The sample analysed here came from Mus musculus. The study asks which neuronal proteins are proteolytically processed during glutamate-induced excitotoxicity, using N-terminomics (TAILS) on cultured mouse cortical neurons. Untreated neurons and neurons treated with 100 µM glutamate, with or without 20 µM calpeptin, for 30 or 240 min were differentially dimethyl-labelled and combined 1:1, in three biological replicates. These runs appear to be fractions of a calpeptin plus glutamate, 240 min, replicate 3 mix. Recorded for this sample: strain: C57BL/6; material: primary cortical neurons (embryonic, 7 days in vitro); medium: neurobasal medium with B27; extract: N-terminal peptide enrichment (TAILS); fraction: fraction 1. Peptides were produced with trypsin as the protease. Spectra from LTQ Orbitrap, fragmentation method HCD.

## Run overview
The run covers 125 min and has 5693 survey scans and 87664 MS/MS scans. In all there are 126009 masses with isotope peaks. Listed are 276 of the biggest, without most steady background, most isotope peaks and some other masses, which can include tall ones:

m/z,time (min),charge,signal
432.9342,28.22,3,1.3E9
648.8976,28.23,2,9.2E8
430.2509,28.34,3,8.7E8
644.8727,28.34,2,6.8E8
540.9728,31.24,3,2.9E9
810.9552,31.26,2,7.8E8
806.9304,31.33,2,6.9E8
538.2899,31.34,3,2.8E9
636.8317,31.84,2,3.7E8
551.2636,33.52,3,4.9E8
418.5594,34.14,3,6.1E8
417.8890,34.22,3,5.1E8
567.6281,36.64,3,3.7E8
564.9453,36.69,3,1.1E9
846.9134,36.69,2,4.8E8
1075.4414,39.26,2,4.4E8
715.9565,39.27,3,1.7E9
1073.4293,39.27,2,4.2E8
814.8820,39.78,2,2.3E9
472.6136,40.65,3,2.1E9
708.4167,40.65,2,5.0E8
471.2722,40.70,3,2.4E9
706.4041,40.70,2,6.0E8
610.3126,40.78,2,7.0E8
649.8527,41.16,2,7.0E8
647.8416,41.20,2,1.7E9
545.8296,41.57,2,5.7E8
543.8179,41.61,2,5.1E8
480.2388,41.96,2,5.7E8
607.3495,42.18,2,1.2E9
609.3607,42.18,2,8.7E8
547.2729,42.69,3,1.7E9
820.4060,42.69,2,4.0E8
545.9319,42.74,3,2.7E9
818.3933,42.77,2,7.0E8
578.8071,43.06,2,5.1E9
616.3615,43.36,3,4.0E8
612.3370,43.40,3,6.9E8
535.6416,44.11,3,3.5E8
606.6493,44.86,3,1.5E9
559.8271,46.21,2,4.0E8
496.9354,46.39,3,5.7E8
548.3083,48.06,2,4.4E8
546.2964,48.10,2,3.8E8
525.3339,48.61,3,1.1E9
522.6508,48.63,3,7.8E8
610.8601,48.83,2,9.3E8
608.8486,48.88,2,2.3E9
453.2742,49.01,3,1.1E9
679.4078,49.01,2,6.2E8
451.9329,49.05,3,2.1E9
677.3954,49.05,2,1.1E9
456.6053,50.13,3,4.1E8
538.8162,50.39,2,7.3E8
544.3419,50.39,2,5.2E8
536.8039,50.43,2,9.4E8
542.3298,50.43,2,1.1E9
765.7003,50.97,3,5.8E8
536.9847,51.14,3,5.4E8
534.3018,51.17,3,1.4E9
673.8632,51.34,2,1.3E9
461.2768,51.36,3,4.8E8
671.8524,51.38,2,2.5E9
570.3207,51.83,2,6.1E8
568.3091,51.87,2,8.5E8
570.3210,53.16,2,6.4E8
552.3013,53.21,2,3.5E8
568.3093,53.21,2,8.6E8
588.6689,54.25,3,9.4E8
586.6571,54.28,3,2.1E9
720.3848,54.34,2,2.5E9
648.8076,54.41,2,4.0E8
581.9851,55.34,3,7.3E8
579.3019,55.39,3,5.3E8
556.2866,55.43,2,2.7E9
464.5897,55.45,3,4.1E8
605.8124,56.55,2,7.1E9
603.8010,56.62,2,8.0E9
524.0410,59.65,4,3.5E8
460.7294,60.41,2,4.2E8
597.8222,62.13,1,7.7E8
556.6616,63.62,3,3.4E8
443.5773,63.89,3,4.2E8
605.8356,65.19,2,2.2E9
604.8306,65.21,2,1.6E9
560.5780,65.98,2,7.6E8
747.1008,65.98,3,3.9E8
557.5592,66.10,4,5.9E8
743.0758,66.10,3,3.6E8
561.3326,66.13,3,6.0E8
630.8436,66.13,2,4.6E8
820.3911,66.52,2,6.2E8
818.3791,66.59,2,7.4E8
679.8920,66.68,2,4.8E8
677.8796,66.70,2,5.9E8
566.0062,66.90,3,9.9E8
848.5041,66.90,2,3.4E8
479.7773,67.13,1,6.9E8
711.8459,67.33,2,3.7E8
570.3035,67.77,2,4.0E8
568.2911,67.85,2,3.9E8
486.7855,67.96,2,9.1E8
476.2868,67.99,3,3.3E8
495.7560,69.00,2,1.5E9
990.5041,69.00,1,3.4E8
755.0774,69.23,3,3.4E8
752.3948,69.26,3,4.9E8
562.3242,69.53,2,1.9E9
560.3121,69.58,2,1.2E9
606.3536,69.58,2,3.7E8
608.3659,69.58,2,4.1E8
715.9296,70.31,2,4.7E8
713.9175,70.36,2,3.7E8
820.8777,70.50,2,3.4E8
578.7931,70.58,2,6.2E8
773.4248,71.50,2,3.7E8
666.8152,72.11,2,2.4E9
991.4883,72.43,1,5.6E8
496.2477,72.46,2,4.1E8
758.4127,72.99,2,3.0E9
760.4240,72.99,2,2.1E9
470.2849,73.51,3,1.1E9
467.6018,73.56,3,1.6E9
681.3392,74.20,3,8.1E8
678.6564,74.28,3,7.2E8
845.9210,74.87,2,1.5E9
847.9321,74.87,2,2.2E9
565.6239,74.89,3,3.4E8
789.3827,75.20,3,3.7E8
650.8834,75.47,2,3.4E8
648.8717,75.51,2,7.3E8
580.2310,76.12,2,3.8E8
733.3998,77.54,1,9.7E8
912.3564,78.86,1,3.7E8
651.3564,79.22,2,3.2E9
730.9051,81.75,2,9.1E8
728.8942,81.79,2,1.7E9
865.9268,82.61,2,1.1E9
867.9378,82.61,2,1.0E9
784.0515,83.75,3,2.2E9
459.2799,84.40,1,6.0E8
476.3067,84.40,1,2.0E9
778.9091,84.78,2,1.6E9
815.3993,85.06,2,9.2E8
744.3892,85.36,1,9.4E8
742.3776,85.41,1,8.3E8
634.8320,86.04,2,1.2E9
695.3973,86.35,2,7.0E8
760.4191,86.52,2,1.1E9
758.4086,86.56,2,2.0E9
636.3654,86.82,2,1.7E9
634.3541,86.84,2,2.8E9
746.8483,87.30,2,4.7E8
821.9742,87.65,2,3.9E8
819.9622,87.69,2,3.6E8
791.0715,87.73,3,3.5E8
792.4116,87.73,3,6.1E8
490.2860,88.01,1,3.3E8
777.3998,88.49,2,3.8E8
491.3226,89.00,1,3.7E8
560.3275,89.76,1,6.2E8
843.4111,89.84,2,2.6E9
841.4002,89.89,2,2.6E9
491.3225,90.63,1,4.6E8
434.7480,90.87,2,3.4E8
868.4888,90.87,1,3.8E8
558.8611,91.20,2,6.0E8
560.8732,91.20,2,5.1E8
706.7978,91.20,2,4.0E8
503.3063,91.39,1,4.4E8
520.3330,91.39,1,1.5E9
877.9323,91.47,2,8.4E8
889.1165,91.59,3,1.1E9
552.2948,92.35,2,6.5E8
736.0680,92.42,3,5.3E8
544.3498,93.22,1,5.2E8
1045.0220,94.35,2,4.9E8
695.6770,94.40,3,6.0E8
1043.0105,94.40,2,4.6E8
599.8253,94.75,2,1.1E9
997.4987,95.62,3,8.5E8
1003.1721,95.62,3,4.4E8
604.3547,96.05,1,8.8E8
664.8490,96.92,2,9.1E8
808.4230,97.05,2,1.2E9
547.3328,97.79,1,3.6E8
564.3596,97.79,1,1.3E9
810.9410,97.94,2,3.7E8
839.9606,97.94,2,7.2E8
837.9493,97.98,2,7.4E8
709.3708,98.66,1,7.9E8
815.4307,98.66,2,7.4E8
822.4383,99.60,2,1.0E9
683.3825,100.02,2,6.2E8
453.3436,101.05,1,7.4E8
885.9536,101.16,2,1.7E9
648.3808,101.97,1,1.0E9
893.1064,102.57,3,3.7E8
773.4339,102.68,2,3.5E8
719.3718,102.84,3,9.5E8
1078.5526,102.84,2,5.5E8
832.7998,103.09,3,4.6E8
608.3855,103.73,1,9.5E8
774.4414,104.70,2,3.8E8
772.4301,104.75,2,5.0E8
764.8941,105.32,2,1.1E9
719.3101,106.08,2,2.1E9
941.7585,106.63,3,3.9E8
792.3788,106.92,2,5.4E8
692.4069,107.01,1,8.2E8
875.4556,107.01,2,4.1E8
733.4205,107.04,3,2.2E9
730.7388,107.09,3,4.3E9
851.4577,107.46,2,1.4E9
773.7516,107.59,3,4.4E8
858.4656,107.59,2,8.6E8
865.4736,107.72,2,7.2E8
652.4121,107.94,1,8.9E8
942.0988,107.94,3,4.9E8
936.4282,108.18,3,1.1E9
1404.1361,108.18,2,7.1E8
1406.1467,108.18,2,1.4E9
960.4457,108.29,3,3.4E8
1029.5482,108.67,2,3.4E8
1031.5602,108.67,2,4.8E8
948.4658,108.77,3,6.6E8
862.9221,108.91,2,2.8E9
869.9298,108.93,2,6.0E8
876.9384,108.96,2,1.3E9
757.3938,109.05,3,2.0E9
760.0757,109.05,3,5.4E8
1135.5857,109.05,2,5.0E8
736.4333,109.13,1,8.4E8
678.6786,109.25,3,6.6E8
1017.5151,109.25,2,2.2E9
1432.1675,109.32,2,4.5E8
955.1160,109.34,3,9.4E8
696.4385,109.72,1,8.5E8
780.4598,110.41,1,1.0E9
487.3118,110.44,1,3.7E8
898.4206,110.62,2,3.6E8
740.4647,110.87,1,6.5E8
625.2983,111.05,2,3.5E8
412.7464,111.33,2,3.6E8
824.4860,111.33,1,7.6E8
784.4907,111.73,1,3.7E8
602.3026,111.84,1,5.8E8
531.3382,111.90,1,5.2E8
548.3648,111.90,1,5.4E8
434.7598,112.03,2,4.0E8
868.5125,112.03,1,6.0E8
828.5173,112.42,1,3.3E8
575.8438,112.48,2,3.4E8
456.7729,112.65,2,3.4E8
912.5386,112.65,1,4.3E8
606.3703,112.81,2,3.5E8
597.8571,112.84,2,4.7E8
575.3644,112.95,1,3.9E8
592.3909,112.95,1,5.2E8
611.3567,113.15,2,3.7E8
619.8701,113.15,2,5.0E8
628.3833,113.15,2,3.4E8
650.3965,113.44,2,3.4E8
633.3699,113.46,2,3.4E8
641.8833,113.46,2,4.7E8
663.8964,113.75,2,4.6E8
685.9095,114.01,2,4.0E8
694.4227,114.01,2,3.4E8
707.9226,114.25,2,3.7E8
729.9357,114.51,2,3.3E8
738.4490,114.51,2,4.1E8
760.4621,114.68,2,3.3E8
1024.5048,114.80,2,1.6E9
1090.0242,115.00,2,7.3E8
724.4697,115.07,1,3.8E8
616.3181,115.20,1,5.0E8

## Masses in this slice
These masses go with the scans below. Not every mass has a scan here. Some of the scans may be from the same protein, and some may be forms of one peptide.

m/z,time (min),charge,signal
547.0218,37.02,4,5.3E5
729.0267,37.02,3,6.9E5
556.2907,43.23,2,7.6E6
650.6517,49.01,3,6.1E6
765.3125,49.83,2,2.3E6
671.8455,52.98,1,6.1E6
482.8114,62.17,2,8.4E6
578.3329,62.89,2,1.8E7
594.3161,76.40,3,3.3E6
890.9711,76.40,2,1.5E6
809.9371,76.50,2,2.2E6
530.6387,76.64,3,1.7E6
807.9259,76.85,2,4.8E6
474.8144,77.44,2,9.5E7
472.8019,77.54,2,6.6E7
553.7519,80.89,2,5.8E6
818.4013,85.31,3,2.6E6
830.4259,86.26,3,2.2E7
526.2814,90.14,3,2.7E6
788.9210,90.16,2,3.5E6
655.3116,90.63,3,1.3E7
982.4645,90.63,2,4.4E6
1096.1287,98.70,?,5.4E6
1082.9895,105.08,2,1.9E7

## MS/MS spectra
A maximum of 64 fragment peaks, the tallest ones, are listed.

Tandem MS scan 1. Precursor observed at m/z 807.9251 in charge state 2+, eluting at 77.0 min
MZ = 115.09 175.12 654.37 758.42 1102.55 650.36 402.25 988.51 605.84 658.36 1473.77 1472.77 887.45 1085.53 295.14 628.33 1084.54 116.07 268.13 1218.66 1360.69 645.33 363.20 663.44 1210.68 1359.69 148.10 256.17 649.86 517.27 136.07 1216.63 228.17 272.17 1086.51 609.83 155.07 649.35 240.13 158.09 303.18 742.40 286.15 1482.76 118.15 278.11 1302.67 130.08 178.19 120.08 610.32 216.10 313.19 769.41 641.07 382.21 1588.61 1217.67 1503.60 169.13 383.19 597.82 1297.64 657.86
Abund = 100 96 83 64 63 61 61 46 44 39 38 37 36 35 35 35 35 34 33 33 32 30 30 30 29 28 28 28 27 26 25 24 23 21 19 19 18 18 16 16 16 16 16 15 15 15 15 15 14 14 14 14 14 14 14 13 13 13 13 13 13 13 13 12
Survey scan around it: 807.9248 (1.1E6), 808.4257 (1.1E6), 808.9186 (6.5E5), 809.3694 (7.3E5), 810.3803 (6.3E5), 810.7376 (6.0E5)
Interpretation: (+28.03)-NLGSINTELQDVQR (prob. 90%)
Annotated peaks:
m/z 175.12: y1
m/z 303.18: y2
m/z 402.25: y3
m/z 517.27: y4
m/z 645.33: y5
m/z 758.42: y6
m/z 887.45: y7
m/z 988.51: y8
m/z 1102.55: y9
m/z 1302.67: y11
m/z 1359.69: y12
m/z 1472.77: y13
m/z 256.17: b2
m/z 313.19: b3
m/z 158.09: y1-NH3
m/z 286.15: y2-NH3
m/z 1084.54: y9-H2O
m/z 1085.53: y9-NH3
m/z 382.21: b4-H2O
m/z 383.19: b4-NH3
m/z 610.32: b6-NH3
m/z 115.09: a1
m/z 228.17: a2
m/z 216.10: int. NT
m/z 1360.69: y12 13C
m/z 1473.77: y13 13C

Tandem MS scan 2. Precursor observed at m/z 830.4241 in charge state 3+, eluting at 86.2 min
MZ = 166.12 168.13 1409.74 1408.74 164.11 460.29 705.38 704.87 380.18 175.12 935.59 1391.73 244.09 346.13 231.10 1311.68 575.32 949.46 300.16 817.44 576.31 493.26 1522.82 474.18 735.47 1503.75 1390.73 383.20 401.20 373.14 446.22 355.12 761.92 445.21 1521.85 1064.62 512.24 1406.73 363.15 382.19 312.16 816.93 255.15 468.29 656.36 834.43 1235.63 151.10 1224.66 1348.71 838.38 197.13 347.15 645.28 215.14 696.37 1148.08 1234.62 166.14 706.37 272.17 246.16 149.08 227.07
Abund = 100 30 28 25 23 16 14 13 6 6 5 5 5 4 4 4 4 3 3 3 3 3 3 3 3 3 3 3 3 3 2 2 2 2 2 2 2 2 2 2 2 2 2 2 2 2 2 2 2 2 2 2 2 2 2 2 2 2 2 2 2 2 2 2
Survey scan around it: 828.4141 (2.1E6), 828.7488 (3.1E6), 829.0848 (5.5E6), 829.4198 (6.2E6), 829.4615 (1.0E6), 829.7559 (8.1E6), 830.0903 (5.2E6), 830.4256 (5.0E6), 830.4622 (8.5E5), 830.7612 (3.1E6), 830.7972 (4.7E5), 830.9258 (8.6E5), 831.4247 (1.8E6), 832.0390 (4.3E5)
Interpretation: (+32.06)-YADLTEDQLPSC(+57.02)ESLK(+32.06)DTIAR (prob. 90%)
Annotated peaks:
m/z 175.12: y1
m/z 246.16: y2
m/z 460.29: y4
m/z 575.32: y5
m/z 735.47: y6
m/z 935.59: y8
m/z 468.29: y8²⁺
m/z 1064.62: y9
m/z 1224.66: y10
m/z 1311.68: y11
m/z 1408.74: y12
m/z 704.87: y12²⁺
m/z 382.19: b3
m/z 1390.73: y12-H2O
m/z 816.93: y14-NH3²⁺
m/z 168.13: a1
m/z 300.16: int. ADL
m/z 355.12: int. EDQ-H2O
m/z 373.14: int. EDQ
m/z 401.20: int. ADLT
m/z 474.18: int. TEDQ
m/z 705.38: y12²⁺ 13C
m/z 817.44: y14-NH3²⁺ 13C
m/z 1409.74: y12 13C

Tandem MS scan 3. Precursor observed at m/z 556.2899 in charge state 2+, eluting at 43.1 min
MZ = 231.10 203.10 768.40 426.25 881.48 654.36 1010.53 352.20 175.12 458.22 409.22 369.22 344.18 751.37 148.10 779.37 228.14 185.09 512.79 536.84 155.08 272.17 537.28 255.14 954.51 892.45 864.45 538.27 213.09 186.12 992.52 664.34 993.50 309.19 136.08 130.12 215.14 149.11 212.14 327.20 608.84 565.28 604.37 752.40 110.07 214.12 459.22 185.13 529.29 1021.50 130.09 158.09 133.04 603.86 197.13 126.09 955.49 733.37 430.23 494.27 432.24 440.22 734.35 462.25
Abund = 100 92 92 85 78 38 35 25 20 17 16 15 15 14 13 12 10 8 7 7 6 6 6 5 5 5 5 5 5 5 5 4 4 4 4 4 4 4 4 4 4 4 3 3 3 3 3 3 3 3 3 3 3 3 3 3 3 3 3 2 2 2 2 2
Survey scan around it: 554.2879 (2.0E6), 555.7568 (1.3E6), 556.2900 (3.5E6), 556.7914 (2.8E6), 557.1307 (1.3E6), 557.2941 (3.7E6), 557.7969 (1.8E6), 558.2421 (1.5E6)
Interpretation: SE(+14.02)INVEGPPR (prob. 45%)
Annotated peaks:
m/z 175.12: y1
m/z 272.17: y2
m/z 369.22: y3
m/z 426.25: y4
m/z 654.36: y6
m/z 768.40: y7
m/z 881.48: y8
m/z 231.10: b2
m/z 344.18: b3
m/z 458.22: b4
m/z 158.09: y1-NH3
m/z 255.14: y2-NH3
m/z 352.20: y3-NH3
m/z 409.22: y4-NH3
m/z 537.28: y5-H2O
m/z 538.27: y5-NH3
m/z 751.37: y7-NH3
m/z 432.24: y8-H2O²⁺
m/z 213.09: b2-H2O
m/z 440.22: b4-H2O
m/z 203.10: a2
m/z 155.08: int. GP
m/z 186.12: int. NV-CO
m/z 214.12: int. NV
m/z 228.14: int. IN
m/z 327.20: int. INV

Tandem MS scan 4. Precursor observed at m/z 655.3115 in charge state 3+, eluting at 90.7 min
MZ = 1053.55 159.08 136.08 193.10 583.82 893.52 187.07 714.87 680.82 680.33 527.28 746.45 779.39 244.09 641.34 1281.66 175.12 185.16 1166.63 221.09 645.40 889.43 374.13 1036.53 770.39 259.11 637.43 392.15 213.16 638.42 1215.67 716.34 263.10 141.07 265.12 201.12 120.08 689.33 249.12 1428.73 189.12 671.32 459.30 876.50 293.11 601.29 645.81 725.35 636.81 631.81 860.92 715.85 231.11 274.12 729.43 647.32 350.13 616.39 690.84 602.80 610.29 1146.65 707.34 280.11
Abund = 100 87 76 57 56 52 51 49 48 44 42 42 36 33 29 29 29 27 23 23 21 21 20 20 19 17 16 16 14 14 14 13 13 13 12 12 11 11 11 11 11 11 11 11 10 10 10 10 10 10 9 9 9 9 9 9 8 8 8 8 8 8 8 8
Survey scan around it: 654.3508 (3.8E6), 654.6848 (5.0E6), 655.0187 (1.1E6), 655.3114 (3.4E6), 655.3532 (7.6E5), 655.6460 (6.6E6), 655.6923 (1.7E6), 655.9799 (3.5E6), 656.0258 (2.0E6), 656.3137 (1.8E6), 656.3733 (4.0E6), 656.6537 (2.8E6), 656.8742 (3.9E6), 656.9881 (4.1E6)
Interpretation: DAGYEFDIC(+57.02)FTSVQK(+28.03)R (prob. 85%)
Annotated peaks:
m/z 175.12: y1
m/z 459.30: y3
m/z 645.40: y5
m/z 746.45: y6
m/z 893.52: y7
m/z 1053.55: y8
m/z 527.28: y8²⁺
m/z 1166.63: y9
m/z 583.82: y9²⁺
m/z 1281.66: y10
m/z 641.34: y10²⁺
m/z 1428.73: y11
m/z 714.87: y11²⁺
m/z 779.39: y12²⁺
m/z 860.92: y13²⁺
m/z 889.43: y14²⁺
m/z 187.07: b2
m/z 244.09: b3
m/z 729.43: y6-NH3
m/z 876.50: y7-NH3
m/z 1036.53: y8-NH3
m/z 770.39: y12-H2O²⁺
m/z 159.08: a2
m/z 193.10: int. GY-CO
m/z 221.09: int. GY
m/z 231.11: int. FT-H2O
m/z 249.12: int. FT
m/z 263.10: int. FD
m/z 265.12: int. YE-CO
m/z 274.12: int. IC(+57.02)
m/z 293.11: int. YE
m/z 350.13: int. GYE
m/z 374.13: int. EFD-H2O
m/z 392.15: int. EFD
m/z 120.08: immonium F
m/z 136.08: immonium Y

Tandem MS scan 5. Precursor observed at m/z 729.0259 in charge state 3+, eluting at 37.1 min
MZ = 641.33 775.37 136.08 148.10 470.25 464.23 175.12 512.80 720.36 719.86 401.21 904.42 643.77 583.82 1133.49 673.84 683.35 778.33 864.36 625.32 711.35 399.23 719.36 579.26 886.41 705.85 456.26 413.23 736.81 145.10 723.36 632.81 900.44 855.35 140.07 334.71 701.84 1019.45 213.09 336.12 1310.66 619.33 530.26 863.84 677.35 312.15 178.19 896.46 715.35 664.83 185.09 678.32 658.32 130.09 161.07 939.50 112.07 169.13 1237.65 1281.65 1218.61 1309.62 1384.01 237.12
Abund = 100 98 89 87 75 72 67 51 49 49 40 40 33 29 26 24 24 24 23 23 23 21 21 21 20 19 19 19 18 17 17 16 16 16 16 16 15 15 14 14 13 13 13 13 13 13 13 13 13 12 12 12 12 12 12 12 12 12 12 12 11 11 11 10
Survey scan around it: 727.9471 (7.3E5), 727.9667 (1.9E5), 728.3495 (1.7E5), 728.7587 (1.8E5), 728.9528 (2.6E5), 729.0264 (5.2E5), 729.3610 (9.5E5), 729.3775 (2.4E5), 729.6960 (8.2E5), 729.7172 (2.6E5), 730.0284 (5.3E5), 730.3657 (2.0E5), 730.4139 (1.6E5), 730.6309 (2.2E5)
Interpretation: TAGRPGK(+28.03)ENINDEPVDMSAR (prob. 90%)
Annotated peaks:
m/z 175.12: y1
m/z 464.23: y4
m/z 579.26: y5
m/z 678.32: y6
m/z 775.37: y7
m/z 904.42: y8
m/z 1019.45: y9
m/z 1133.49: y10
m/z 900.44: y16²⁺
m/z 413.23: b8²⁺
m/z 939.50: b9
m/z 470.25: b9²⁺
m/z 583.82: b11²⁺
m/z 1281.65: b12
m/z 641.33: b12²⁺
m/z 705.85: b13²⁺
m/z 886.41: y8-H2O
m/z 736.81: y13-NH3²⁺
m/z 632.81: b12-NH3²⁺
m/z 145.10: a2
m/z 723.36: p-NH3³⁺
m/z 312.15: int. PVD

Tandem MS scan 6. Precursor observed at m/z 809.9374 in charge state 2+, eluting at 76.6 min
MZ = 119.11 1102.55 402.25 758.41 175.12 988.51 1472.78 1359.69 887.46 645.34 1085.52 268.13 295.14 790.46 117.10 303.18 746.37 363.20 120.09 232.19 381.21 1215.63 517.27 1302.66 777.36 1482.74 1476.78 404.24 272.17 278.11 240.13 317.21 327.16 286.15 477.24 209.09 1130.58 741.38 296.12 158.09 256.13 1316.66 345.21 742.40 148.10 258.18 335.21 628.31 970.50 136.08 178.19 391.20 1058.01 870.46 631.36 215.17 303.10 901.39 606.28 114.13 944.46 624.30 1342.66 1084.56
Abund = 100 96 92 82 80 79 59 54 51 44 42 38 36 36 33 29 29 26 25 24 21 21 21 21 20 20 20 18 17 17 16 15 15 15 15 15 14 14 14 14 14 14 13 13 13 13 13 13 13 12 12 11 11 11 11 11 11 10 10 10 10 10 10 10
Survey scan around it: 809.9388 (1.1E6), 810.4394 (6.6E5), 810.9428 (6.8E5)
Compared with scan 1, this peptide measures about 4.02 Da heavier. Recurring here: scan 1's y5, y6, y7, y8, y9, y11, y12 and y13. Moved by the same mass: scan 1's b3 to 317.21.
Interpretation: (+32.06)-NLGSINTELQDVQR (prob. 90%)
Annotated peaks:
m/z 175.12: y1
m/z 303.18: y2
m/z 402.25: y3
m/z 517.27: y4
m/z 645.34: y5
m/z 758.41: y6
m/z 887.46: y7
m/z 988.51: y8
m/z 1102.55: y9
m/z 1215.63: y10
m/z 1302.66: y11
m/z 1359.69: y12
m/z 1472.78: y13
m/z 317.21: b3
m/z 404.24: b4
m/z 158.09: y1-NH3
m/z 286.15: y2-NH3
m/z 628.31: y5-NH3
m/z 741.38: y6-NH3
m/z 970.50: y8-H2O
m/z 1085.52: y9-NH3
m/z 1342.66: y12-NH3
m/z 119.11: a1
m/z 232.19: a2

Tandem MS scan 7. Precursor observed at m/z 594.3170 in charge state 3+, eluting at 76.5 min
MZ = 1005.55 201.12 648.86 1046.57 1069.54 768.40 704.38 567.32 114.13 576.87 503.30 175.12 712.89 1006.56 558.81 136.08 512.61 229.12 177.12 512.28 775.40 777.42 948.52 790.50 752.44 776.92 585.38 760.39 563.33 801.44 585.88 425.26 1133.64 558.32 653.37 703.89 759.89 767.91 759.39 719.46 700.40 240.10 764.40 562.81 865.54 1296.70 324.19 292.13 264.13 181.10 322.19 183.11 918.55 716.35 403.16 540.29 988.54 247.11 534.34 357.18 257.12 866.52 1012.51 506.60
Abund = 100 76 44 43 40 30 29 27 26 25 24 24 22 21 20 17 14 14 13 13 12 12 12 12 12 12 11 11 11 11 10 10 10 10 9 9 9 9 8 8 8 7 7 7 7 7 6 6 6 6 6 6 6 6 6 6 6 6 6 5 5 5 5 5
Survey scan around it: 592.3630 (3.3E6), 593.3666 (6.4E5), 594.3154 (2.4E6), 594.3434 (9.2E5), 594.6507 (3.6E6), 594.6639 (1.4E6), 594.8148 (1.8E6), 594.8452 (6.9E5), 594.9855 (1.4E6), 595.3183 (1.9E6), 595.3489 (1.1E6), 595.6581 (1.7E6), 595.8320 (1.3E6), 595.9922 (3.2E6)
Interpretation: DLQQYQSQAK(+28.03)QLFR (prob. 90%)
Annotated peaks:
m/z 175.12: y1
m/z 322.19: y2
m/z 563.33: y4
m/z 719.46: y5
m/z 790.50: y6
m/z 918.55: y7
m/z 503.30: y8²⁺
m/z 1133.64: y9
m/z 567.32: y9²⁺
m/z 1296.70: y10
m/z 648.86: y10²⁺
m/z 712.89: y11²⁺
m/z 776.92: y12²⁺
m/z 229.12: b2
m/z 357.18: b3
m/z 558.32: y9-H2O²⁺
m/z 558.81: y9-NH3²⁺
m/z 703.89: y11-H2O²⁺
m/z 704.38: y11-NH3²⁺
m/z 767.91: y12-H2O²⁺
m/z 768.40: y12-NH3²⁺
m/z 201.12: a2
m/z 257.12: int. QQ
m/z 264.13: int. QY-CO
m/z 292.13: int. QY
m/z 136.08: immonium Y
m/z 777.42: y12²⁺ 13C

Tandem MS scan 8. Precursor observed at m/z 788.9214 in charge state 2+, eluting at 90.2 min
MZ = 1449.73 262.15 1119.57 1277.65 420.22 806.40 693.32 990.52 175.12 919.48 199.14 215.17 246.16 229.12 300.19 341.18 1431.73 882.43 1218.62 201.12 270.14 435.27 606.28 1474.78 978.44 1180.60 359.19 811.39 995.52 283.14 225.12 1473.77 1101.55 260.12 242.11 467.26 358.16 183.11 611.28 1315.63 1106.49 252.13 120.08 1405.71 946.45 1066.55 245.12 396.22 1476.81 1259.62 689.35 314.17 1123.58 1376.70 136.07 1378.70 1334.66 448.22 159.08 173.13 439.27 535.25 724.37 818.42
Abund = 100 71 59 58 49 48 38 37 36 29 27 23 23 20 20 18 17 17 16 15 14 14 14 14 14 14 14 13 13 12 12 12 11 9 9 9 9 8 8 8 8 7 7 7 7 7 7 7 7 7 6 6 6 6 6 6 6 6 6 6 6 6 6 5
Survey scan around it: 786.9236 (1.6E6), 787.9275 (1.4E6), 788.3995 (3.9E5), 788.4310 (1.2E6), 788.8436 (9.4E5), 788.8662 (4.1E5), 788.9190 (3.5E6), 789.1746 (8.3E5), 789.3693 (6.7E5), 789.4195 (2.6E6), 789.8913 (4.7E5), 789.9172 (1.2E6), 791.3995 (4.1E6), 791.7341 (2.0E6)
Interpretation: (+28.03)-VATPGGALASISFDSR (prob. 90%)
Annotated peaks:
m/z 175.12: y1
m/z 262.15: y2
m/z 611.28: y5
m/z 811.39: y7
m/z 882.43: y8
m/z 995.52: y9
m/z 1066.55: y10
m/z 1123.58: y11
m/z 1180.60: y12
m/z 1277.65: y13
m/z 1378.70: y14
m/z 1449.73: y15
m/z 199.14: b2
m/z 300.19: b3
m/z 245.12: y2-NH3
m/z 1431.73: y15-H2O
m/z 252.13: int. ATP-H2O
m/z 270.14: int. ATP
m/z 283.14: int. PGGA
m/z 359.19: int. ASIS
m/z 396.22: int. PGGAL
m/z 467.26: int. PGGALA
m/z 120.08: immonium F

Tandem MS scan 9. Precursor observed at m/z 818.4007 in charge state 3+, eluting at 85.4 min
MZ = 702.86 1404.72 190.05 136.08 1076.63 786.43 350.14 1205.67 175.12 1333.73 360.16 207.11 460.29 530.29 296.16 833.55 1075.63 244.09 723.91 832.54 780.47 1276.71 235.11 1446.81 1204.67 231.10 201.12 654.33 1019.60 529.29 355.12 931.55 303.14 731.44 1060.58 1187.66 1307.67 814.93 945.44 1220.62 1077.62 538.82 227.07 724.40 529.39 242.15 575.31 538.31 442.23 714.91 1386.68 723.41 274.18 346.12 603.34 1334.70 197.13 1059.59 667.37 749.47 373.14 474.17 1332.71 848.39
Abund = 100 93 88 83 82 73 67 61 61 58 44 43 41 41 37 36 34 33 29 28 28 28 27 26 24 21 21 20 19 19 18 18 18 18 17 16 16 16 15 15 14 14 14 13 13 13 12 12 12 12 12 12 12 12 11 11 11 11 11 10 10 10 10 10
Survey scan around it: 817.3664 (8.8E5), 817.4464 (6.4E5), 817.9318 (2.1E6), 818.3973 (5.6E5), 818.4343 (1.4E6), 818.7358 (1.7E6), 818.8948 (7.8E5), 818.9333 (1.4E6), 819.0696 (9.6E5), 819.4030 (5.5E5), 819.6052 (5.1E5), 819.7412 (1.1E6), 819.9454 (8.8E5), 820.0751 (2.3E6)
Compared with scan 2, this peptide measures about 36.07 Da lighter. Recurring here: that scan's y1, y4 and y5.
Interpretation: YADLTEDQLPSC(+57.02)ESLK(+28.03)DTIAR (prob. 90%)
Annotated peaks:
m/z 175.12: y1
m/z 460.29: y4
m/z 575.31: y5
m/z 731.44: y6
m/z 931.55: y8
m/z 1220.62: y10
m/z 1307.67: y11
m/z 654.33: y11²⁺
m/z 1404.72: y12
m/z 702.86: y12²⁺
m/z 235.11: b2
m/z 350.14: b3
m/z 814.93: y14-NH3²⁺
m/z 207.11: a2
m/z 346.12: int. TED
m/z 355.12: int. EDQ-H2O
m/z 373.14: int. EDQ
m/z 136.08: immonium Y

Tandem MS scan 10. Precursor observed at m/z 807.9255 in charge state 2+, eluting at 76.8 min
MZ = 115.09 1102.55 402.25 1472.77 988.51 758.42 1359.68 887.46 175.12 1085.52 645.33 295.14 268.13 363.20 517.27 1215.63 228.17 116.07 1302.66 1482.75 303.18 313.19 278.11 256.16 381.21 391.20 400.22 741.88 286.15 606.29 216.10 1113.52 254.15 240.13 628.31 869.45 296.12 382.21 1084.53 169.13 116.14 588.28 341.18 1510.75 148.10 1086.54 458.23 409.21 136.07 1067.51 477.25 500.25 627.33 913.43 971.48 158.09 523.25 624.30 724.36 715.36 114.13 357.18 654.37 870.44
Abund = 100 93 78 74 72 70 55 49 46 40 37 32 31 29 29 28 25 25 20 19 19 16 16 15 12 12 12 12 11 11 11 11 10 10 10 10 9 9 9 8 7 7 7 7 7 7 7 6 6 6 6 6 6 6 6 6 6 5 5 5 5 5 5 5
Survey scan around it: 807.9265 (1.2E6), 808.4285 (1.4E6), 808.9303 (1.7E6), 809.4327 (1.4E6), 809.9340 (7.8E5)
Same precursor as scan 1 and at about the same time. The peaks in common include that scan's y5, y6, y7, y8, y9, y11, y12 and y13.
Interpretation: (+28.03)-NLGSINTELQDVQR (prob. 90%)
Annotated peaks:
m/z 175.12: y1
m/z 303.18: y2
m/z 402.25: y3
m/z 517.27: y4
m/z 645.33: y5
m/z 758.42: y6
m/z 887.46: y7
m/z 988.51: y8
m/z 1102.55: y9
m/z 1215.63: y10
m/z 1302.66: y11
m/z 1359.68: y12
m/z 1472.77: y13
m/z 256.16: b2
m/z 313.19: b3
m/z 400.22: b4
m/z 158.09: y1-NH3
m/z 286.15: y2-NH3
m/z 500.25: y4-NH3
m/z 628.31: y5-NH3
m/z 869.45: y7-H2O
m/z 971.48: y8-NH3
m/z 1085.52: y9-NH3
m/z 382.21: b4-H2O
m/z 115.09: a1
m/z 228.17: a2
m/z 216.10: int. NT
m/z 357.18: int. LQD

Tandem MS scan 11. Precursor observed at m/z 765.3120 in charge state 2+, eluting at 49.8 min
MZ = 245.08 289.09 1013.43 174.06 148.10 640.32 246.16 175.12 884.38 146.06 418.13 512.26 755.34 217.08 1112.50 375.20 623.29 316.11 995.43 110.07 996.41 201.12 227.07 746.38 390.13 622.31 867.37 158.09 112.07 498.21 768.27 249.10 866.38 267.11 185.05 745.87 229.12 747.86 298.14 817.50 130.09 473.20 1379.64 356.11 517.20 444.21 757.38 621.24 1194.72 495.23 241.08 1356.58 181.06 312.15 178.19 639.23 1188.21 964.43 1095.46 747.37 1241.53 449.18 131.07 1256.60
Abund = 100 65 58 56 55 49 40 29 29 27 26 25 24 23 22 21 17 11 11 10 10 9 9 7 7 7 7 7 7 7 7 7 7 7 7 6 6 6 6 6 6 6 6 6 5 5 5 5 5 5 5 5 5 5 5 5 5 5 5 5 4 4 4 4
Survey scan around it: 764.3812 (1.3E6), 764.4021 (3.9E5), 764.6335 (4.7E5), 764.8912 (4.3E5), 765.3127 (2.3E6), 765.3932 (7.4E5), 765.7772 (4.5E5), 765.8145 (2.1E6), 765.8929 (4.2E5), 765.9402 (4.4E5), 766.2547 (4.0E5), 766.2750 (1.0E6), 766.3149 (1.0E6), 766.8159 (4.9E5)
Interpretation: (+42.01)-MDEVEEDQHEAR (prob. 99%)
Annotated peaks:
m/z 175.12: y1
m/z 246.16: y2
m/z 375.20: y3
m/z 512.26: y4
m/z 640.32: y5
m/z 755.34: y6
m/z 884.38: y7
m/z 1013.43: y8
m/z 1112.50: y9
m/z 1241.53: y10
m/z 174.06: b1
m/z 289.09: b2
m/z 418.13: b3
m/z 517.20: b4
m/z 158.09: y1-NH3
m/z 495.23: y4-NH3
m/z 622.31: y5-H2O
m/z 623.29: y5-NH3
m/z 866.38: y7-H2O
m/z 867.37: y7-NH3
m/z 995.43: y8-H2O
m/z 498.21: y8-H2O²⁺
m/z 1095.46: y9-NH3
m/z 146.06: a1
m/z 390.13: a3
m/z 201.12: int. EV-CO
m/z 217.08: int. DE-CO
m/z 227.07: int. DE-H2O
m/z 229.12: int. EV
m/z 245.08: int. DE
m/z 249.10: int. HE-H2O
m/z 267.11: int. HE
m/z 110.07: immonium H

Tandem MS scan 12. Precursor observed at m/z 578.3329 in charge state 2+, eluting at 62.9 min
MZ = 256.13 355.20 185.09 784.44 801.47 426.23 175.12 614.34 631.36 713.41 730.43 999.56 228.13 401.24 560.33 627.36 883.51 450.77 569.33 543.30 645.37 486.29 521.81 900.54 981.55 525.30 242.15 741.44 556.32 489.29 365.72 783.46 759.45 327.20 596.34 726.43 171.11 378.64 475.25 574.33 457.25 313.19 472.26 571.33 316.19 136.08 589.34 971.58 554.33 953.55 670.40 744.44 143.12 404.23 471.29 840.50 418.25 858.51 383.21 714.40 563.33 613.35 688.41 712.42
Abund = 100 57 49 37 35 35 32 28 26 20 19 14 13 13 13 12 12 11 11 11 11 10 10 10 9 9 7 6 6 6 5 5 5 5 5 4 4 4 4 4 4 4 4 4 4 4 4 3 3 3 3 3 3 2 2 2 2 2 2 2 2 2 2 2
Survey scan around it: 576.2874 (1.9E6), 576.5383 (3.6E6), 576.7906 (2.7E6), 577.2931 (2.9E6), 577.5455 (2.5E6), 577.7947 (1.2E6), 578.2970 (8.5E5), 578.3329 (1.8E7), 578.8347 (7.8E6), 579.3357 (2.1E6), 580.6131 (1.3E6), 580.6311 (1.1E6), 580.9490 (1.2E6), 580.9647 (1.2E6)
Interpretation: (+42.01)-AAAVAVAAASRR (prob. 99%)
Annotated peaks:
m/z 175.12: y1
m/z 418.25: y3
m/z 489.29: y4
m/z 560.33: y5
m/z 631.36: y6
m/z 316.19: y6²⁺
m/z 730.43: y7
m/z 365.72: y7²⁺
m/z 801.47: y8
m/z 401.24: y8²⁺
m/z 900.54: y9
m/z 450.77: y9²⁺
m/z 971.58: y10
m/z 486.29: y10²⁺
m/z 521.81: y11²⁺
m/z 185.09: b2
m/z 256.13: b3
m/z 355.20: b4
m/z 426.23: b5
m/z 525.30: b6
m/z 596.34: b7
m/z 981.55: b11
m/z 472.26: y4-NH3
m/z 543.30: y5-NH3
m/z 613.35: y6-H2O
m/z 614.34: y6-NH3
m/z 712.42: y7-H2O
m/z 713.41: y7-NH3
m/z 783.46: y8-H2O
m/z 784.44: y8-NH3
m/z 883.51: y9-NH3
m/z 228.13: a3
m/z 327.20: a4
m/z 953.55: a11
m/z 569.33: p-H2O²⁺
m/z 143.12: int. AV-CO
m/z 171.11: int. AV
m/z 242.15: int. AAV
m/z 313.19: int. AAVA

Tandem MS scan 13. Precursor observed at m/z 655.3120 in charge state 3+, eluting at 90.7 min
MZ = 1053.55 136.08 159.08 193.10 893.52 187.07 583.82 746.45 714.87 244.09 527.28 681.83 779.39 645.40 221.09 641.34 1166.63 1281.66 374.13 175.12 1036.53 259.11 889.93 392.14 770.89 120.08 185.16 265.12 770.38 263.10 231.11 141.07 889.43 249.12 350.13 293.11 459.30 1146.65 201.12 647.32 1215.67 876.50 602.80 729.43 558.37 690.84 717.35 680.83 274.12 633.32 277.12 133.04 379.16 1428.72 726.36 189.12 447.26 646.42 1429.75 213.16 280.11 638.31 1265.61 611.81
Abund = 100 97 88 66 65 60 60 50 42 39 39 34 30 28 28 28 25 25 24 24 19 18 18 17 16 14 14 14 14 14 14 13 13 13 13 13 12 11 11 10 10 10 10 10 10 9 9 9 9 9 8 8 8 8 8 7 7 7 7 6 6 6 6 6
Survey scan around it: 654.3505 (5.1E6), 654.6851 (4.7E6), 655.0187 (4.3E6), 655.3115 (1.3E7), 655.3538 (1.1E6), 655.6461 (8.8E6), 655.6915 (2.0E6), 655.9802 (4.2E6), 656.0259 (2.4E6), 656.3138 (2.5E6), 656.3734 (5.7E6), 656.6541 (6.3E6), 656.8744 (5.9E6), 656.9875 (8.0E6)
The same precursor as scan 4 and at about the same time. The peaks in common include scan 4's y8²⁺, y9, y9²⁺, y10, y10²⁺, y11²⁺, y12²⁺ and y14²⁺.
Interpretation: DAGYEFDIC(+57.02)FTSVQK(+28.03)R (prob. 85%)
Annotated peaks:
m/z 175.12: y1
m/z 459.30: y3
m/z 558.37: y4
m/z 645.40: y5
m/z 746.45: y6
m/z 893.52: y7
m/z 447.26: y7²⁺
m/z 1053.55: y8
m/z 527.28: y8²⁺
m/z 1166.63: y9
m/z 583.82: y9²⁺
m/z 1281.66: y10
m/z 641.34: y10²⁺
m/z 714.87: y11²⁺
m/z 779.39: y12²⁺
m/z 889.43: y14²⁺
m/z 187.07: b2
m/z 244.09: b3
m/z 729.43: y6-NH3
m/z 876.50: y7-NH3
m/z 1036.53: y8-NH3
m/z 770.38: y12-H2O²⁺
m/z 159.08: a2
m/z 193.10: int. GY-CO
m/z 221.09: int. GY
m/z 231.11: int. FT-H2O
m/z 249.12: int. FT
m/z 259.11: int. EF-H2O
m/z 263.10: int. FD
m/z 265.12: int. YE-CO
m/z 274.12: int. IC(+57.02)
m/z 277.12: int. EF
m/z 293.11: int. YE
m/z 350.13: int. GYE
m/z 374.13: int. EFD-H2O
m/z 392.14: int. EFD
m/z 120.08: immonium F
m/z 133.04: immonium C(cam)
m/z 136.08: immonium Y
m/z 770.89: y12-H2O²⁺ 13C
m/z 889.93: y14²⁺ 13C

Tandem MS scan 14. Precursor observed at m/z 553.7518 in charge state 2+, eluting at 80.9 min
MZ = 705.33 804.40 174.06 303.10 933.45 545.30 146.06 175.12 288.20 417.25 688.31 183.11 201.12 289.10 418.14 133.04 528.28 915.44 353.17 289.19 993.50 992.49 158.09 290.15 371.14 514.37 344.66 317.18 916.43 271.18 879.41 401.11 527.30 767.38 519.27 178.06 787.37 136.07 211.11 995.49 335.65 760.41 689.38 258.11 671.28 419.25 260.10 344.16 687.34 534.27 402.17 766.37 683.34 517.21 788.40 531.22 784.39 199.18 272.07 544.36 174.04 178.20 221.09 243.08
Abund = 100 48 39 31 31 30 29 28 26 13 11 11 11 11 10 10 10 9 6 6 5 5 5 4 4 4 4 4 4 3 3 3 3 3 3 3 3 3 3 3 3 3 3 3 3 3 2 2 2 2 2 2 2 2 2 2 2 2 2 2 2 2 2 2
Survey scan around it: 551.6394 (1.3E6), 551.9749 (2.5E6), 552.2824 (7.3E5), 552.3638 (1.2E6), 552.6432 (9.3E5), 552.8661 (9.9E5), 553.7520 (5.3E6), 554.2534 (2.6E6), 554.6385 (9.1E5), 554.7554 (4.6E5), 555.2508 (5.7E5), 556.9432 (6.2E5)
Interpretation: (+42.01)-MEVC(+57.02)QELR (prob. 99%)
Annotated peaks:
m/z 175.12: y1
m/z 288.20: y2
m/z 417.25: y3
m/z 545.30: y4
m/z 705.33: y5
m/z 353.17: y5²⁺
m/z 804.40: y6
m/z 933.45: y7
m/z 174.06: b1
m/z 303.10: b2
m/z 402.17: b3
m/z 158.09: y1-NH3
m/z 271.18: y2-NH3
m/z 527.30: y4-H2O
m/z 528.28: y4-NH3
m/z 688.31: y5-NH3
m/z 344.16: y5-H2O²⁺
m/z 344.66: y5-NH3²⁺
m/z 787.37: y6-NH3
m/z 915.44: y7-H2O
m/z 146.06: a1
m/z 258.11: int. QE
m/z 260.10: int. VC(+57.02)
m/z 289.10: int. C(+57.02)Q
m/z 418.14: int. C(+57.02)QE
m/z 517.21: int. EVC(+57.02)Q
m/z 531.22: int. C(+57.02)QEL
m/z 133.04: immonium C(cam)

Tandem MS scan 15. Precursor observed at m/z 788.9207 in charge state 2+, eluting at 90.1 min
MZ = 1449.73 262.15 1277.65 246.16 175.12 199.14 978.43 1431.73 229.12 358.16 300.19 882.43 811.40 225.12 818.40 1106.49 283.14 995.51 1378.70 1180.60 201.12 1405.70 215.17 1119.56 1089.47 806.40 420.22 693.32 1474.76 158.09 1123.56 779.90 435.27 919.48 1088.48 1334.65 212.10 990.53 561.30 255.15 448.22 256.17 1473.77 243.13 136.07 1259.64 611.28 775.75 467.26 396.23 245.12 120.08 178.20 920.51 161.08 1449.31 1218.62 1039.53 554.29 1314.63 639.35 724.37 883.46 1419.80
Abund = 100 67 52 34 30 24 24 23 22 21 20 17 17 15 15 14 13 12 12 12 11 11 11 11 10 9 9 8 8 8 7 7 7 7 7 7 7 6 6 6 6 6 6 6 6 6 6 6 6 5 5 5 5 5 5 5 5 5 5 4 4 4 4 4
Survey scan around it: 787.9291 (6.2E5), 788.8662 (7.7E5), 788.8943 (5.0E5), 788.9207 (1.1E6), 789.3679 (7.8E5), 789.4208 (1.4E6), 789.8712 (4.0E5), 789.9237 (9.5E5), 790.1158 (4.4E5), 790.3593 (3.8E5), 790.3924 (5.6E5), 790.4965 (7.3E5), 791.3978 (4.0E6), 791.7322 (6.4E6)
The same precursor as scan 8 and at about the same time. Recurring here: scan 8's y7, y8, y9, y11, y12, y13, y14 and y15.
Interpretation: (+28.03)-VATPGGALASISFDSR (prob. 90%)
Annotated peaks:
m/z 175.12: y1
m/z 262.15: y2
m/z 611.28: y5
m/z 724.37: y6
m/z 811.40: y7
m/z 882.43: y8
m/z 995.51: y9
m/z 1123.56: y11
m/z 1180.60: y12
m/z 1277.65: y13
m/z 1378.70: y14
m/z 1449.73: y15
m/z 199.14: b2
m/z 300.19: b3
m/z 158.09: y1-NH3
m/z 245.12: y2-NH3
m/z 1259.64: y13-H2O
m/z 1431.73: y15-H2O
m/z 201.12: int. SI
m/z 212.10: int. PGG
m/z 256.17: int. ALA
m/z 283.14: int. PGGA
m/z 467.26: int. PGGALA
m/z 120.08: immonium F

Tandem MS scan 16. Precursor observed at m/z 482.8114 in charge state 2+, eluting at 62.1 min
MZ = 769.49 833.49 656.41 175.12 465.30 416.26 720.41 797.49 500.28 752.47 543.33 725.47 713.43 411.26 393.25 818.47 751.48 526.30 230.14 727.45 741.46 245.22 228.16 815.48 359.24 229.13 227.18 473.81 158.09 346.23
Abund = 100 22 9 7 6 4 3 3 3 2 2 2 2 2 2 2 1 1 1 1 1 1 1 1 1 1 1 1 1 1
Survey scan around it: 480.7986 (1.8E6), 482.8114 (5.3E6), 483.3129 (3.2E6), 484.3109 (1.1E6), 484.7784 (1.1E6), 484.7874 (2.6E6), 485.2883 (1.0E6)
Interpretation: (+32.06)-VLLTM(+15.99)IAR (prob. 90%)
Annotated peaks:
m/z 175.12: y1
m/z 359.24: y3
m/z 720.41: y6
m/z 833.49: y7
m/z 245.22: b2
m/z 158.09: y1-NH3
m/z 229.13: y2-NH3
m/z 543.33: y5-CH4SO
m/z 656.41: y6-CH4SO
m/z 769.49: y7-CH4SO
m/z 815.48: y7-H2O
m/z 473.81: p-H2O²⁺

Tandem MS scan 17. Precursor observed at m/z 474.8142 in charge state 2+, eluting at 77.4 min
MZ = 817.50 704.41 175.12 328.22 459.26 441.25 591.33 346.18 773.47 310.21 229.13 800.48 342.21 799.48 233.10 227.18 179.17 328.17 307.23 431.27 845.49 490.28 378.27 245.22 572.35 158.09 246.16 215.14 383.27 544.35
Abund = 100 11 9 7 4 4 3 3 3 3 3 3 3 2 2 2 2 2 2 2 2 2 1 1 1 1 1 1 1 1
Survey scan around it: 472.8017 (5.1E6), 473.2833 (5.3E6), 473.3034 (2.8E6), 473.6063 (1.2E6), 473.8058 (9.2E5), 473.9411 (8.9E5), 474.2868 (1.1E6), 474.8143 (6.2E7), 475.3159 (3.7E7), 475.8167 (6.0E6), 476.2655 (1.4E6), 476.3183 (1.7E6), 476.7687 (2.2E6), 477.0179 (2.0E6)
Compared with scan 16, the neutral mass is about 15.99 Da lighter. Shared peaks include that scan's b2 and y1. Moved by the same mass: scan 16's y6 to 704.41, y7 to 817.50.
Interpretation: (+32.06)-VLLTMIAR (prob. 90%)
Annotated peaks:
m/z 175.12: y1
m/z 246.16: y2
m/z 490.28: y4
m/z 591.33: y5
m/z 704.41: y6
m/z 817.50: y7
m/z 245.22: b2
m/z 158.09: y1-NH3
m/z 229.13: y2-NH3
m/z 342.21: y3-NH3
m/z 799.48: y7-H2O
m/z 800.48: y7-NH3
m/z 215.14: int. LT
m/z 227.18: int. LL
m/z 233.10: int. TM
m/z 310.21: int. LLT-H2O
m/z 328.17: int. LTM-H2O
m/z 328.22: int. LLT
m/z 346.18: int. LTM
m/z 459.26: int. LLTM

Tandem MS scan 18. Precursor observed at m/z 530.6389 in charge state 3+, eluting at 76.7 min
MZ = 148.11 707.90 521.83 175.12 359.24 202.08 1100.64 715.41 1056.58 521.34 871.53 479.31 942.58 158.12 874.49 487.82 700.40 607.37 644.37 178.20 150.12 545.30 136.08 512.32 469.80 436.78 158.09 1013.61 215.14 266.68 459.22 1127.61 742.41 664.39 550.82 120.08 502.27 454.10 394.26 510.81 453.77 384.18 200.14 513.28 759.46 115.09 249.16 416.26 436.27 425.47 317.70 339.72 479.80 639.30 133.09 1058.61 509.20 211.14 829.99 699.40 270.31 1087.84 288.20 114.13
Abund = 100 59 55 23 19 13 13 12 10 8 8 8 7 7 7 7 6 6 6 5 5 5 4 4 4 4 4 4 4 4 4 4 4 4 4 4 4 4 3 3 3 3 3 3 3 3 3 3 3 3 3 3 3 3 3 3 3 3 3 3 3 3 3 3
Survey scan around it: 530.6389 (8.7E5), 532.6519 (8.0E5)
Interpretation: (+28.03)-FSNISAAK(+28.03)AVADAIR (prob. 90%)
Annotated peaks:
m/z 175.12: y1
m/z 288.20: y2
m/z 359.24: y3
m/z 545.30: y5
m/z 644.37: y6
m/z 715.41: y7
m/z 871.53: y8
m/z 436.27: y8²⁺
m/z 942.58: y9
m/z 1013.61: y10
m/z 1100.64: y11
m/z 550.82: y11²⁺
m/z 607.37: y12²⁺
m/z 664.39: y13²⁺
m/z 707.90: y14²⁺
m/z 158.09: y1-NH3
m/z 699.40: b14-H2O²⁺
m/z 148.11: a1
m/z 202.08: int. SN
m/z 120.08: immonium F

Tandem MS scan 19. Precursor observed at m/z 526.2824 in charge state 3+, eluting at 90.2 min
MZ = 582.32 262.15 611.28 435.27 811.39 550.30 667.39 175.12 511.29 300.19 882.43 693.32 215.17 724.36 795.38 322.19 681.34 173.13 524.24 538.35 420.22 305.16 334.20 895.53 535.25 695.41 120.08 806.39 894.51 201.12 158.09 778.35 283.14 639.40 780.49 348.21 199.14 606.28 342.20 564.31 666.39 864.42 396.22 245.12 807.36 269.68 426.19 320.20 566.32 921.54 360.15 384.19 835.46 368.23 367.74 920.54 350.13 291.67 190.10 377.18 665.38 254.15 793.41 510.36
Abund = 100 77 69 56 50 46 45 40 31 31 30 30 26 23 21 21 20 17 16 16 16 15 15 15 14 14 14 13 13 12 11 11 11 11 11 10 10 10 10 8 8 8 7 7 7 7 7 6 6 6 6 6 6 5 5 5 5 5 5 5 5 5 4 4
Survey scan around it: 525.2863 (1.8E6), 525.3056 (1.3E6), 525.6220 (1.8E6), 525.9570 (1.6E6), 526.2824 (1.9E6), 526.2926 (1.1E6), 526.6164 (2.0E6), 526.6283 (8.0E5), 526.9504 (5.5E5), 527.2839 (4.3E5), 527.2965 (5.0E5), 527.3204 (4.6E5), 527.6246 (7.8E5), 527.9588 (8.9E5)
Same neutral mass as scan 15, in a different charge state and at about the same time. The peaks in common include scan 15's b2, b3, y1, y2, y5, y6, y7 and y8.
Interpretation: (+28.03)-VATPGGALASISFDSR (prob. 90%)
Annotated peaks:
m/z 175.12: y1
m/z 262.15: y2
m/z 377.18: y3
m/z 524.24: y4
m/z 611.28: y5
m/z 724.36: y6
m/z 811.39: y7
m/z 882.43: y8
m/z 199.14: b2
m/z 300.19: b3
m/z 511.29: b6
m/z 582.32: b7
m/z 695.41: b8
m/z 158.09: y1-NH3
m/z 245.12: y2-NH3
m/z 360.15: y3-NH3
m/z 864.42: y8-H2O
m/z 681.34: y14-NH3²⁺
m/z 564.31: b7-H2O
m/z 835.46: b10-H2O
m/z 173.13: int. SI-CO
m/z 201.12: int. SI
m/z 283.14: int. PGGA
m/z 350.13: int. SFD
m/z 396.22: int. PGGAL
m/z 120.08: immonium F

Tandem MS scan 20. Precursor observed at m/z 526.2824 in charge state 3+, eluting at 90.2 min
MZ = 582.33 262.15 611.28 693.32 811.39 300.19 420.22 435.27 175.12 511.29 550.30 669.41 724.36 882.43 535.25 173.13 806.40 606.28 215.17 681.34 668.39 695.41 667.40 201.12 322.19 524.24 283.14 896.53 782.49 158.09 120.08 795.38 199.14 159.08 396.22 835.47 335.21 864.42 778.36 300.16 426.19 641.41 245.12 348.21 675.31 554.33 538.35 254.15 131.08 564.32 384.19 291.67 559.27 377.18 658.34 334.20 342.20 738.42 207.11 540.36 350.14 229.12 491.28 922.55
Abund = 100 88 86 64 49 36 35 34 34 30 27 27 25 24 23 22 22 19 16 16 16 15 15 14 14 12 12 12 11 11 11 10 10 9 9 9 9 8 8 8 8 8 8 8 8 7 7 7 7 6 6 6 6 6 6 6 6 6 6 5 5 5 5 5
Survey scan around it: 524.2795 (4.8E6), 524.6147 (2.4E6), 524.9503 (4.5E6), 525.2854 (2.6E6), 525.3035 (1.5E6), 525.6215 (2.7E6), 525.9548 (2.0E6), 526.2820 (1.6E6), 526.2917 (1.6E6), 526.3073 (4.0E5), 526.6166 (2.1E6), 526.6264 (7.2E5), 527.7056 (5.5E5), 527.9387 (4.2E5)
The same precursor as scan 19 and at about the same time. Recurring here: scan 19's y1, y2, y3, y4, y5, y6, y7 and y8.
Interpretation: (+28.03)-VATPGGALASISFDSR (prob. 90%)
Annotated peaks:
m/z 175.12: y1
m/z 262.15: y2
m/z 377.18: y3
m/z 524.24: y4
m/z 611.28: y5
m/z 724.36: y6
m/z 811.39: y7
m/z 882.43: y8
m/z 199.14: b2
m/z 300.19: b3
m/z 511.29: b6
m/z 582.33: b7
m/z 695.41: b8
m/z 158.09: y1-NH3
m/z 245.12: y2-NH3
m/z 864.42: y8-H2O
m/z 681.34: y14-NH3²⁺
m/z 564.32: b7-H2O
m/z 835.47: b10-H2O
m/z 554.33: a7
m/z 131.08: int. AS-CO
m/z 159.08: int. AS
m/z 173.13: int. SI-CO
m/z 201.12: int. SI
m/z 283.14: int. PGGA
m/z 350.14: int. SFD
m/z 396.22: int. PGGAL
m/z 120.08: immonium F

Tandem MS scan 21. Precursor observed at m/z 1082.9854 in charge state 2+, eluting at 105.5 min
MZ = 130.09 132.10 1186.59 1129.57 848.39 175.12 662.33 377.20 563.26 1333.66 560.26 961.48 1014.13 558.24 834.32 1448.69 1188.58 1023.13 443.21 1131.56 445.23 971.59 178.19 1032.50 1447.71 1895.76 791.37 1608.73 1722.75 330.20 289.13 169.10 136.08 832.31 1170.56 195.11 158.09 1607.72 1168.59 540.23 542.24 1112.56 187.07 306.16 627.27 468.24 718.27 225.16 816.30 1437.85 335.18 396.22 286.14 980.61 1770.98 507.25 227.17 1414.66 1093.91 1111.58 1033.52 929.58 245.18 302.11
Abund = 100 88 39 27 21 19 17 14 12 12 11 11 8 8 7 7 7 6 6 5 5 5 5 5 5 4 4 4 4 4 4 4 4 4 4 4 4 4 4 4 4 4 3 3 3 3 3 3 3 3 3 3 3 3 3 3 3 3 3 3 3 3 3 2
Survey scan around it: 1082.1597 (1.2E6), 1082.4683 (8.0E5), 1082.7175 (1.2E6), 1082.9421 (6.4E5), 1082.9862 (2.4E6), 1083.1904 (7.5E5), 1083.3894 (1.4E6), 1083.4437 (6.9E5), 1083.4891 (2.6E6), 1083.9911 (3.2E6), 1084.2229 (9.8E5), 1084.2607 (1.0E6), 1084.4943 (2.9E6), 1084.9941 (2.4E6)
Interpretation: (+28.03)-ELGDDC(+57.02)NFGPALGEVGEAMR (prob. 90%)
Annotated peaks:
m/z 175.12: y1
m/z 306.16: y2
m/z 377.20: y3
m/z 563.26: y5
m/z 662.33: y6
m/z 791.37: y7
m/z 848.39: y8
m/z 961.48: y9
m/z 1032.50: y10
m/z 1129.57: y11
m/z 1186.59: y12
m/z 1333.66: y13
m/z 1447.71: y14
m/z 1607.72: y15
m/z 1722.75: y16
m/z 443.21: b4
m/z 558.24: b5
m/z 718.27: b6
m/z 832.31: b7
m/z 158.09: y1-NH3
m/z 289.13: y2-NH3
m/z 540.23: b5-H2O
m/z 130.09: a1
m/z 169.10: int. PA
m/z 187.07: int. GE
m/z 286.14: int. LGD
m/z 468.24: int. PALGE
m/z 1608.73: y15 13C

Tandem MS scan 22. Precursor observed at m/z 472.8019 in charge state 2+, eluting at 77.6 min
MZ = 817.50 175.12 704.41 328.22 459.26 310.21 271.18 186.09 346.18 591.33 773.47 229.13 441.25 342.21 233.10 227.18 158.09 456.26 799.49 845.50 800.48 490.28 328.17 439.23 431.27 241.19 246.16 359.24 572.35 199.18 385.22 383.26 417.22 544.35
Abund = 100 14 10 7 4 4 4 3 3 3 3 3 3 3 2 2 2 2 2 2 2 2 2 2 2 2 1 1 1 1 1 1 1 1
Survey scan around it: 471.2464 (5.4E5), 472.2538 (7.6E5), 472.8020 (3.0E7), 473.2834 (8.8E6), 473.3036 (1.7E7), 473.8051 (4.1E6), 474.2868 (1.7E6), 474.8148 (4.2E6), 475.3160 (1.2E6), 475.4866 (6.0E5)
Relative to scan 17, the neutral mass is about 4.02 Da lighter. The peaks in common include that scan's y1, y2, y4, y5, y6 and y7. Shifted by that mass: scan 17's b2 to 241.19.
Interpretation: (+28.03)-VLLTMIAR (prob. 90%)
Annotated peaks:
m/z 175.12: y1
m/z 246.16: y2
m/z 359.24: y3
m/z 490.28: y4
m/z 591.33: y5
m/z 704.41: y6
m/z 817.50: y7
m/z 241.19: b2
m/z 158.09: y1-NH3
m/z 229.13: y2-NH3
m/z 342.21: y3-NH3
m/z 799.49: y7-H2O
m/z 800.48: y7-NH3
m/z 199.18: int. LL-CO
m/z 227.18: int. LL
m/z 233.10: int. TM
m/z 310.21: int. LLT-H2O
m/z 328.17: int. LTM-H2O
m/z 328.22: int. LLT
m/z 346.18: int. LTM
m/z 417.22: int. TMIA
m/z 459.26: int. LLTM

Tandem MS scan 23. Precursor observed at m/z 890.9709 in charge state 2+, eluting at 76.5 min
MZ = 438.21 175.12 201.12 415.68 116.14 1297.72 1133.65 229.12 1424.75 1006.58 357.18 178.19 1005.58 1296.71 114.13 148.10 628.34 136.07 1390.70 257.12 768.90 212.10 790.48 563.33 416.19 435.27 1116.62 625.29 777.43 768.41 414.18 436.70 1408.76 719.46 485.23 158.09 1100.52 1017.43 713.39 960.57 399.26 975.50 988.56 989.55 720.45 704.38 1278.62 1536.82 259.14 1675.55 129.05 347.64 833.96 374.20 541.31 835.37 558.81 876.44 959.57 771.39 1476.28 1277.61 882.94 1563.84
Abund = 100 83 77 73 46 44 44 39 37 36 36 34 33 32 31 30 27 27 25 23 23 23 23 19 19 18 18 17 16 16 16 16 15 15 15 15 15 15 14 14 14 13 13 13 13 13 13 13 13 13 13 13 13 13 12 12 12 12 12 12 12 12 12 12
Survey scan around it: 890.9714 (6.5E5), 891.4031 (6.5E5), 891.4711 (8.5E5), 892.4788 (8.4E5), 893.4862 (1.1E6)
The same neutral mass as scan 7, in a different charge state and at about the same time. Recurring here: scan 7's b2, b3, y1, y4, y5, y6, y9 and y10.
Interpretation: DLQQYQSQAK(+28.03)QLFR (prob. 90%)
Annotated peaks:
m/z 175.12: y1
m/z 435.27: y3
m/z 563.33: y4
m/z 719.46: y5
m/z 790.48: y6
m/z 1005.58: y8
m/z 1133.65: y9
m/z 1296.71: y10
m/z 1424.75: y11
m/z 229.12: b2
m/z 357.18: b3
m/z 485.23: b4
m/z 158.09: y1-NH3
m/z 988.56: y8-NH3
m/z 1116.62: y9-NH3
m/z 558.81: y9-NH3²⁺
m/z 704.38: y11-NH3²⁺
m/z 768.41: y12-NH3²⁺
m/z 201.12: a2
m/z 136.07: immonium Y
m/z 1006.58: y8 13C

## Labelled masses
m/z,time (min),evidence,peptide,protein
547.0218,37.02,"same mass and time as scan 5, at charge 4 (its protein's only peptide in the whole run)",TAGRPGK(+28.03)ENINDEPVDMSAR,Gatad2b (rests on one peptide)
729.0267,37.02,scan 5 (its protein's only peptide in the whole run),TAGRPGK(+28.03)ENINDEPVDMSAR,Gatad2b (rests on one peptide)
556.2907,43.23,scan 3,SE(+14.02)INVEGPPR (only a guess),"Bsg, if the peptide is right"
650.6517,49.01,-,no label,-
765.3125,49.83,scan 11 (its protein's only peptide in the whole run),(+42.01)-MDEVEEDQHEAR,Nin (rests on one peptide)
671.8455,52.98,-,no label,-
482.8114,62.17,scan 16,(+32.06)-VLLTM(+15.99)IAR,Sec22b
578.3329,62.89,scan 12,(+42.01)-AAAVAVAAASRR,Irf2bp2
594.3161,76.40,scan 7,DLQQYQSQAK(+28.03)QLFR,Sec22b
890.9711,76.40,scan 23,DLQQYQSQAK(+28.03)QLFR,Sec22b
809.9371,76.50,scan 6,(+32.06)-NLGSINTELQDVQR,Sec22b
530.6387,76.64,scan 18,(+28.03)-FSNISAAK(+28.03)AVADAIR,Cct4
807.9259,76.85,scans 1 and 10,(+28.03)-NLGSINTELQDVQR,Sec22b
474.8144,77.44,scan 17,(+32.06)-VLLTMIAR,Sec22b
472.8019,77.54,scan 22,(+28.03)-VLLTMIAR,Sec22b
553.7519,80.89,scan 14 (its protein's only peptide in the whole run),(+42.01)-MEVC(+57.02)QELR,Champ1 (rests on one peptide)
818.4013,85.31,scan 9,YADLTEDQLPSC(+57.02)ESLK(+28.03)DTIAR,Pgam1
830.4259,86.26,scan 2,(+32.06)-YADLTEDQLPSC(+57.02)ESLK(+32.06)DTIAR,Pgam1
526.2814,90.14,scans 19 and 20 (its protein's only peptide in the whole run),(+28.03)-VATPGGALASISFDSR,Chtop (rests on one peptide)
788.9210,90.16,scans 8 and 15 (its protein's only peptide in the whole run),(+28.03)-VATPGGALASISFDSR,Chtop (rests on one peptide)
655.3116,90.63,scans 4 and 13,DAGYEFDIC(+57.02)FTSVQK(+28.03)R,Pgam1
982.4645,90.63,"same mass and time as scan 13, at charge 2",DAGYEFDIC(+57.02)FTSVQK(+28.03)R,Pgam1
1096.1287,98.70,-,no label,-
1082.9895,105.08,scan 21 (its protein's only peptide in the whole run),(+28.03)-ELGDDC(+57.02)NFGPALGEVGEAMR,Sh3gl2 (rests on one peptide)

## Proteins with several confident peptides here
- Scans 1, 6, 7, 10, 16, 17, 22 and 23: 3 peptides of Vesicle-trafficking protein SEC22b (Sec22b, O08547). These scans cover residues 2-9, 29-42 and 134-147 of its 215 residues.
- Scans 2, 4, 9 and 13: 2 peptides of Phosphoglycerate mutase 1 (Pgam1, Q9DBJ1). These scans cover residues 47-62 and 142-162 of its 254 residues.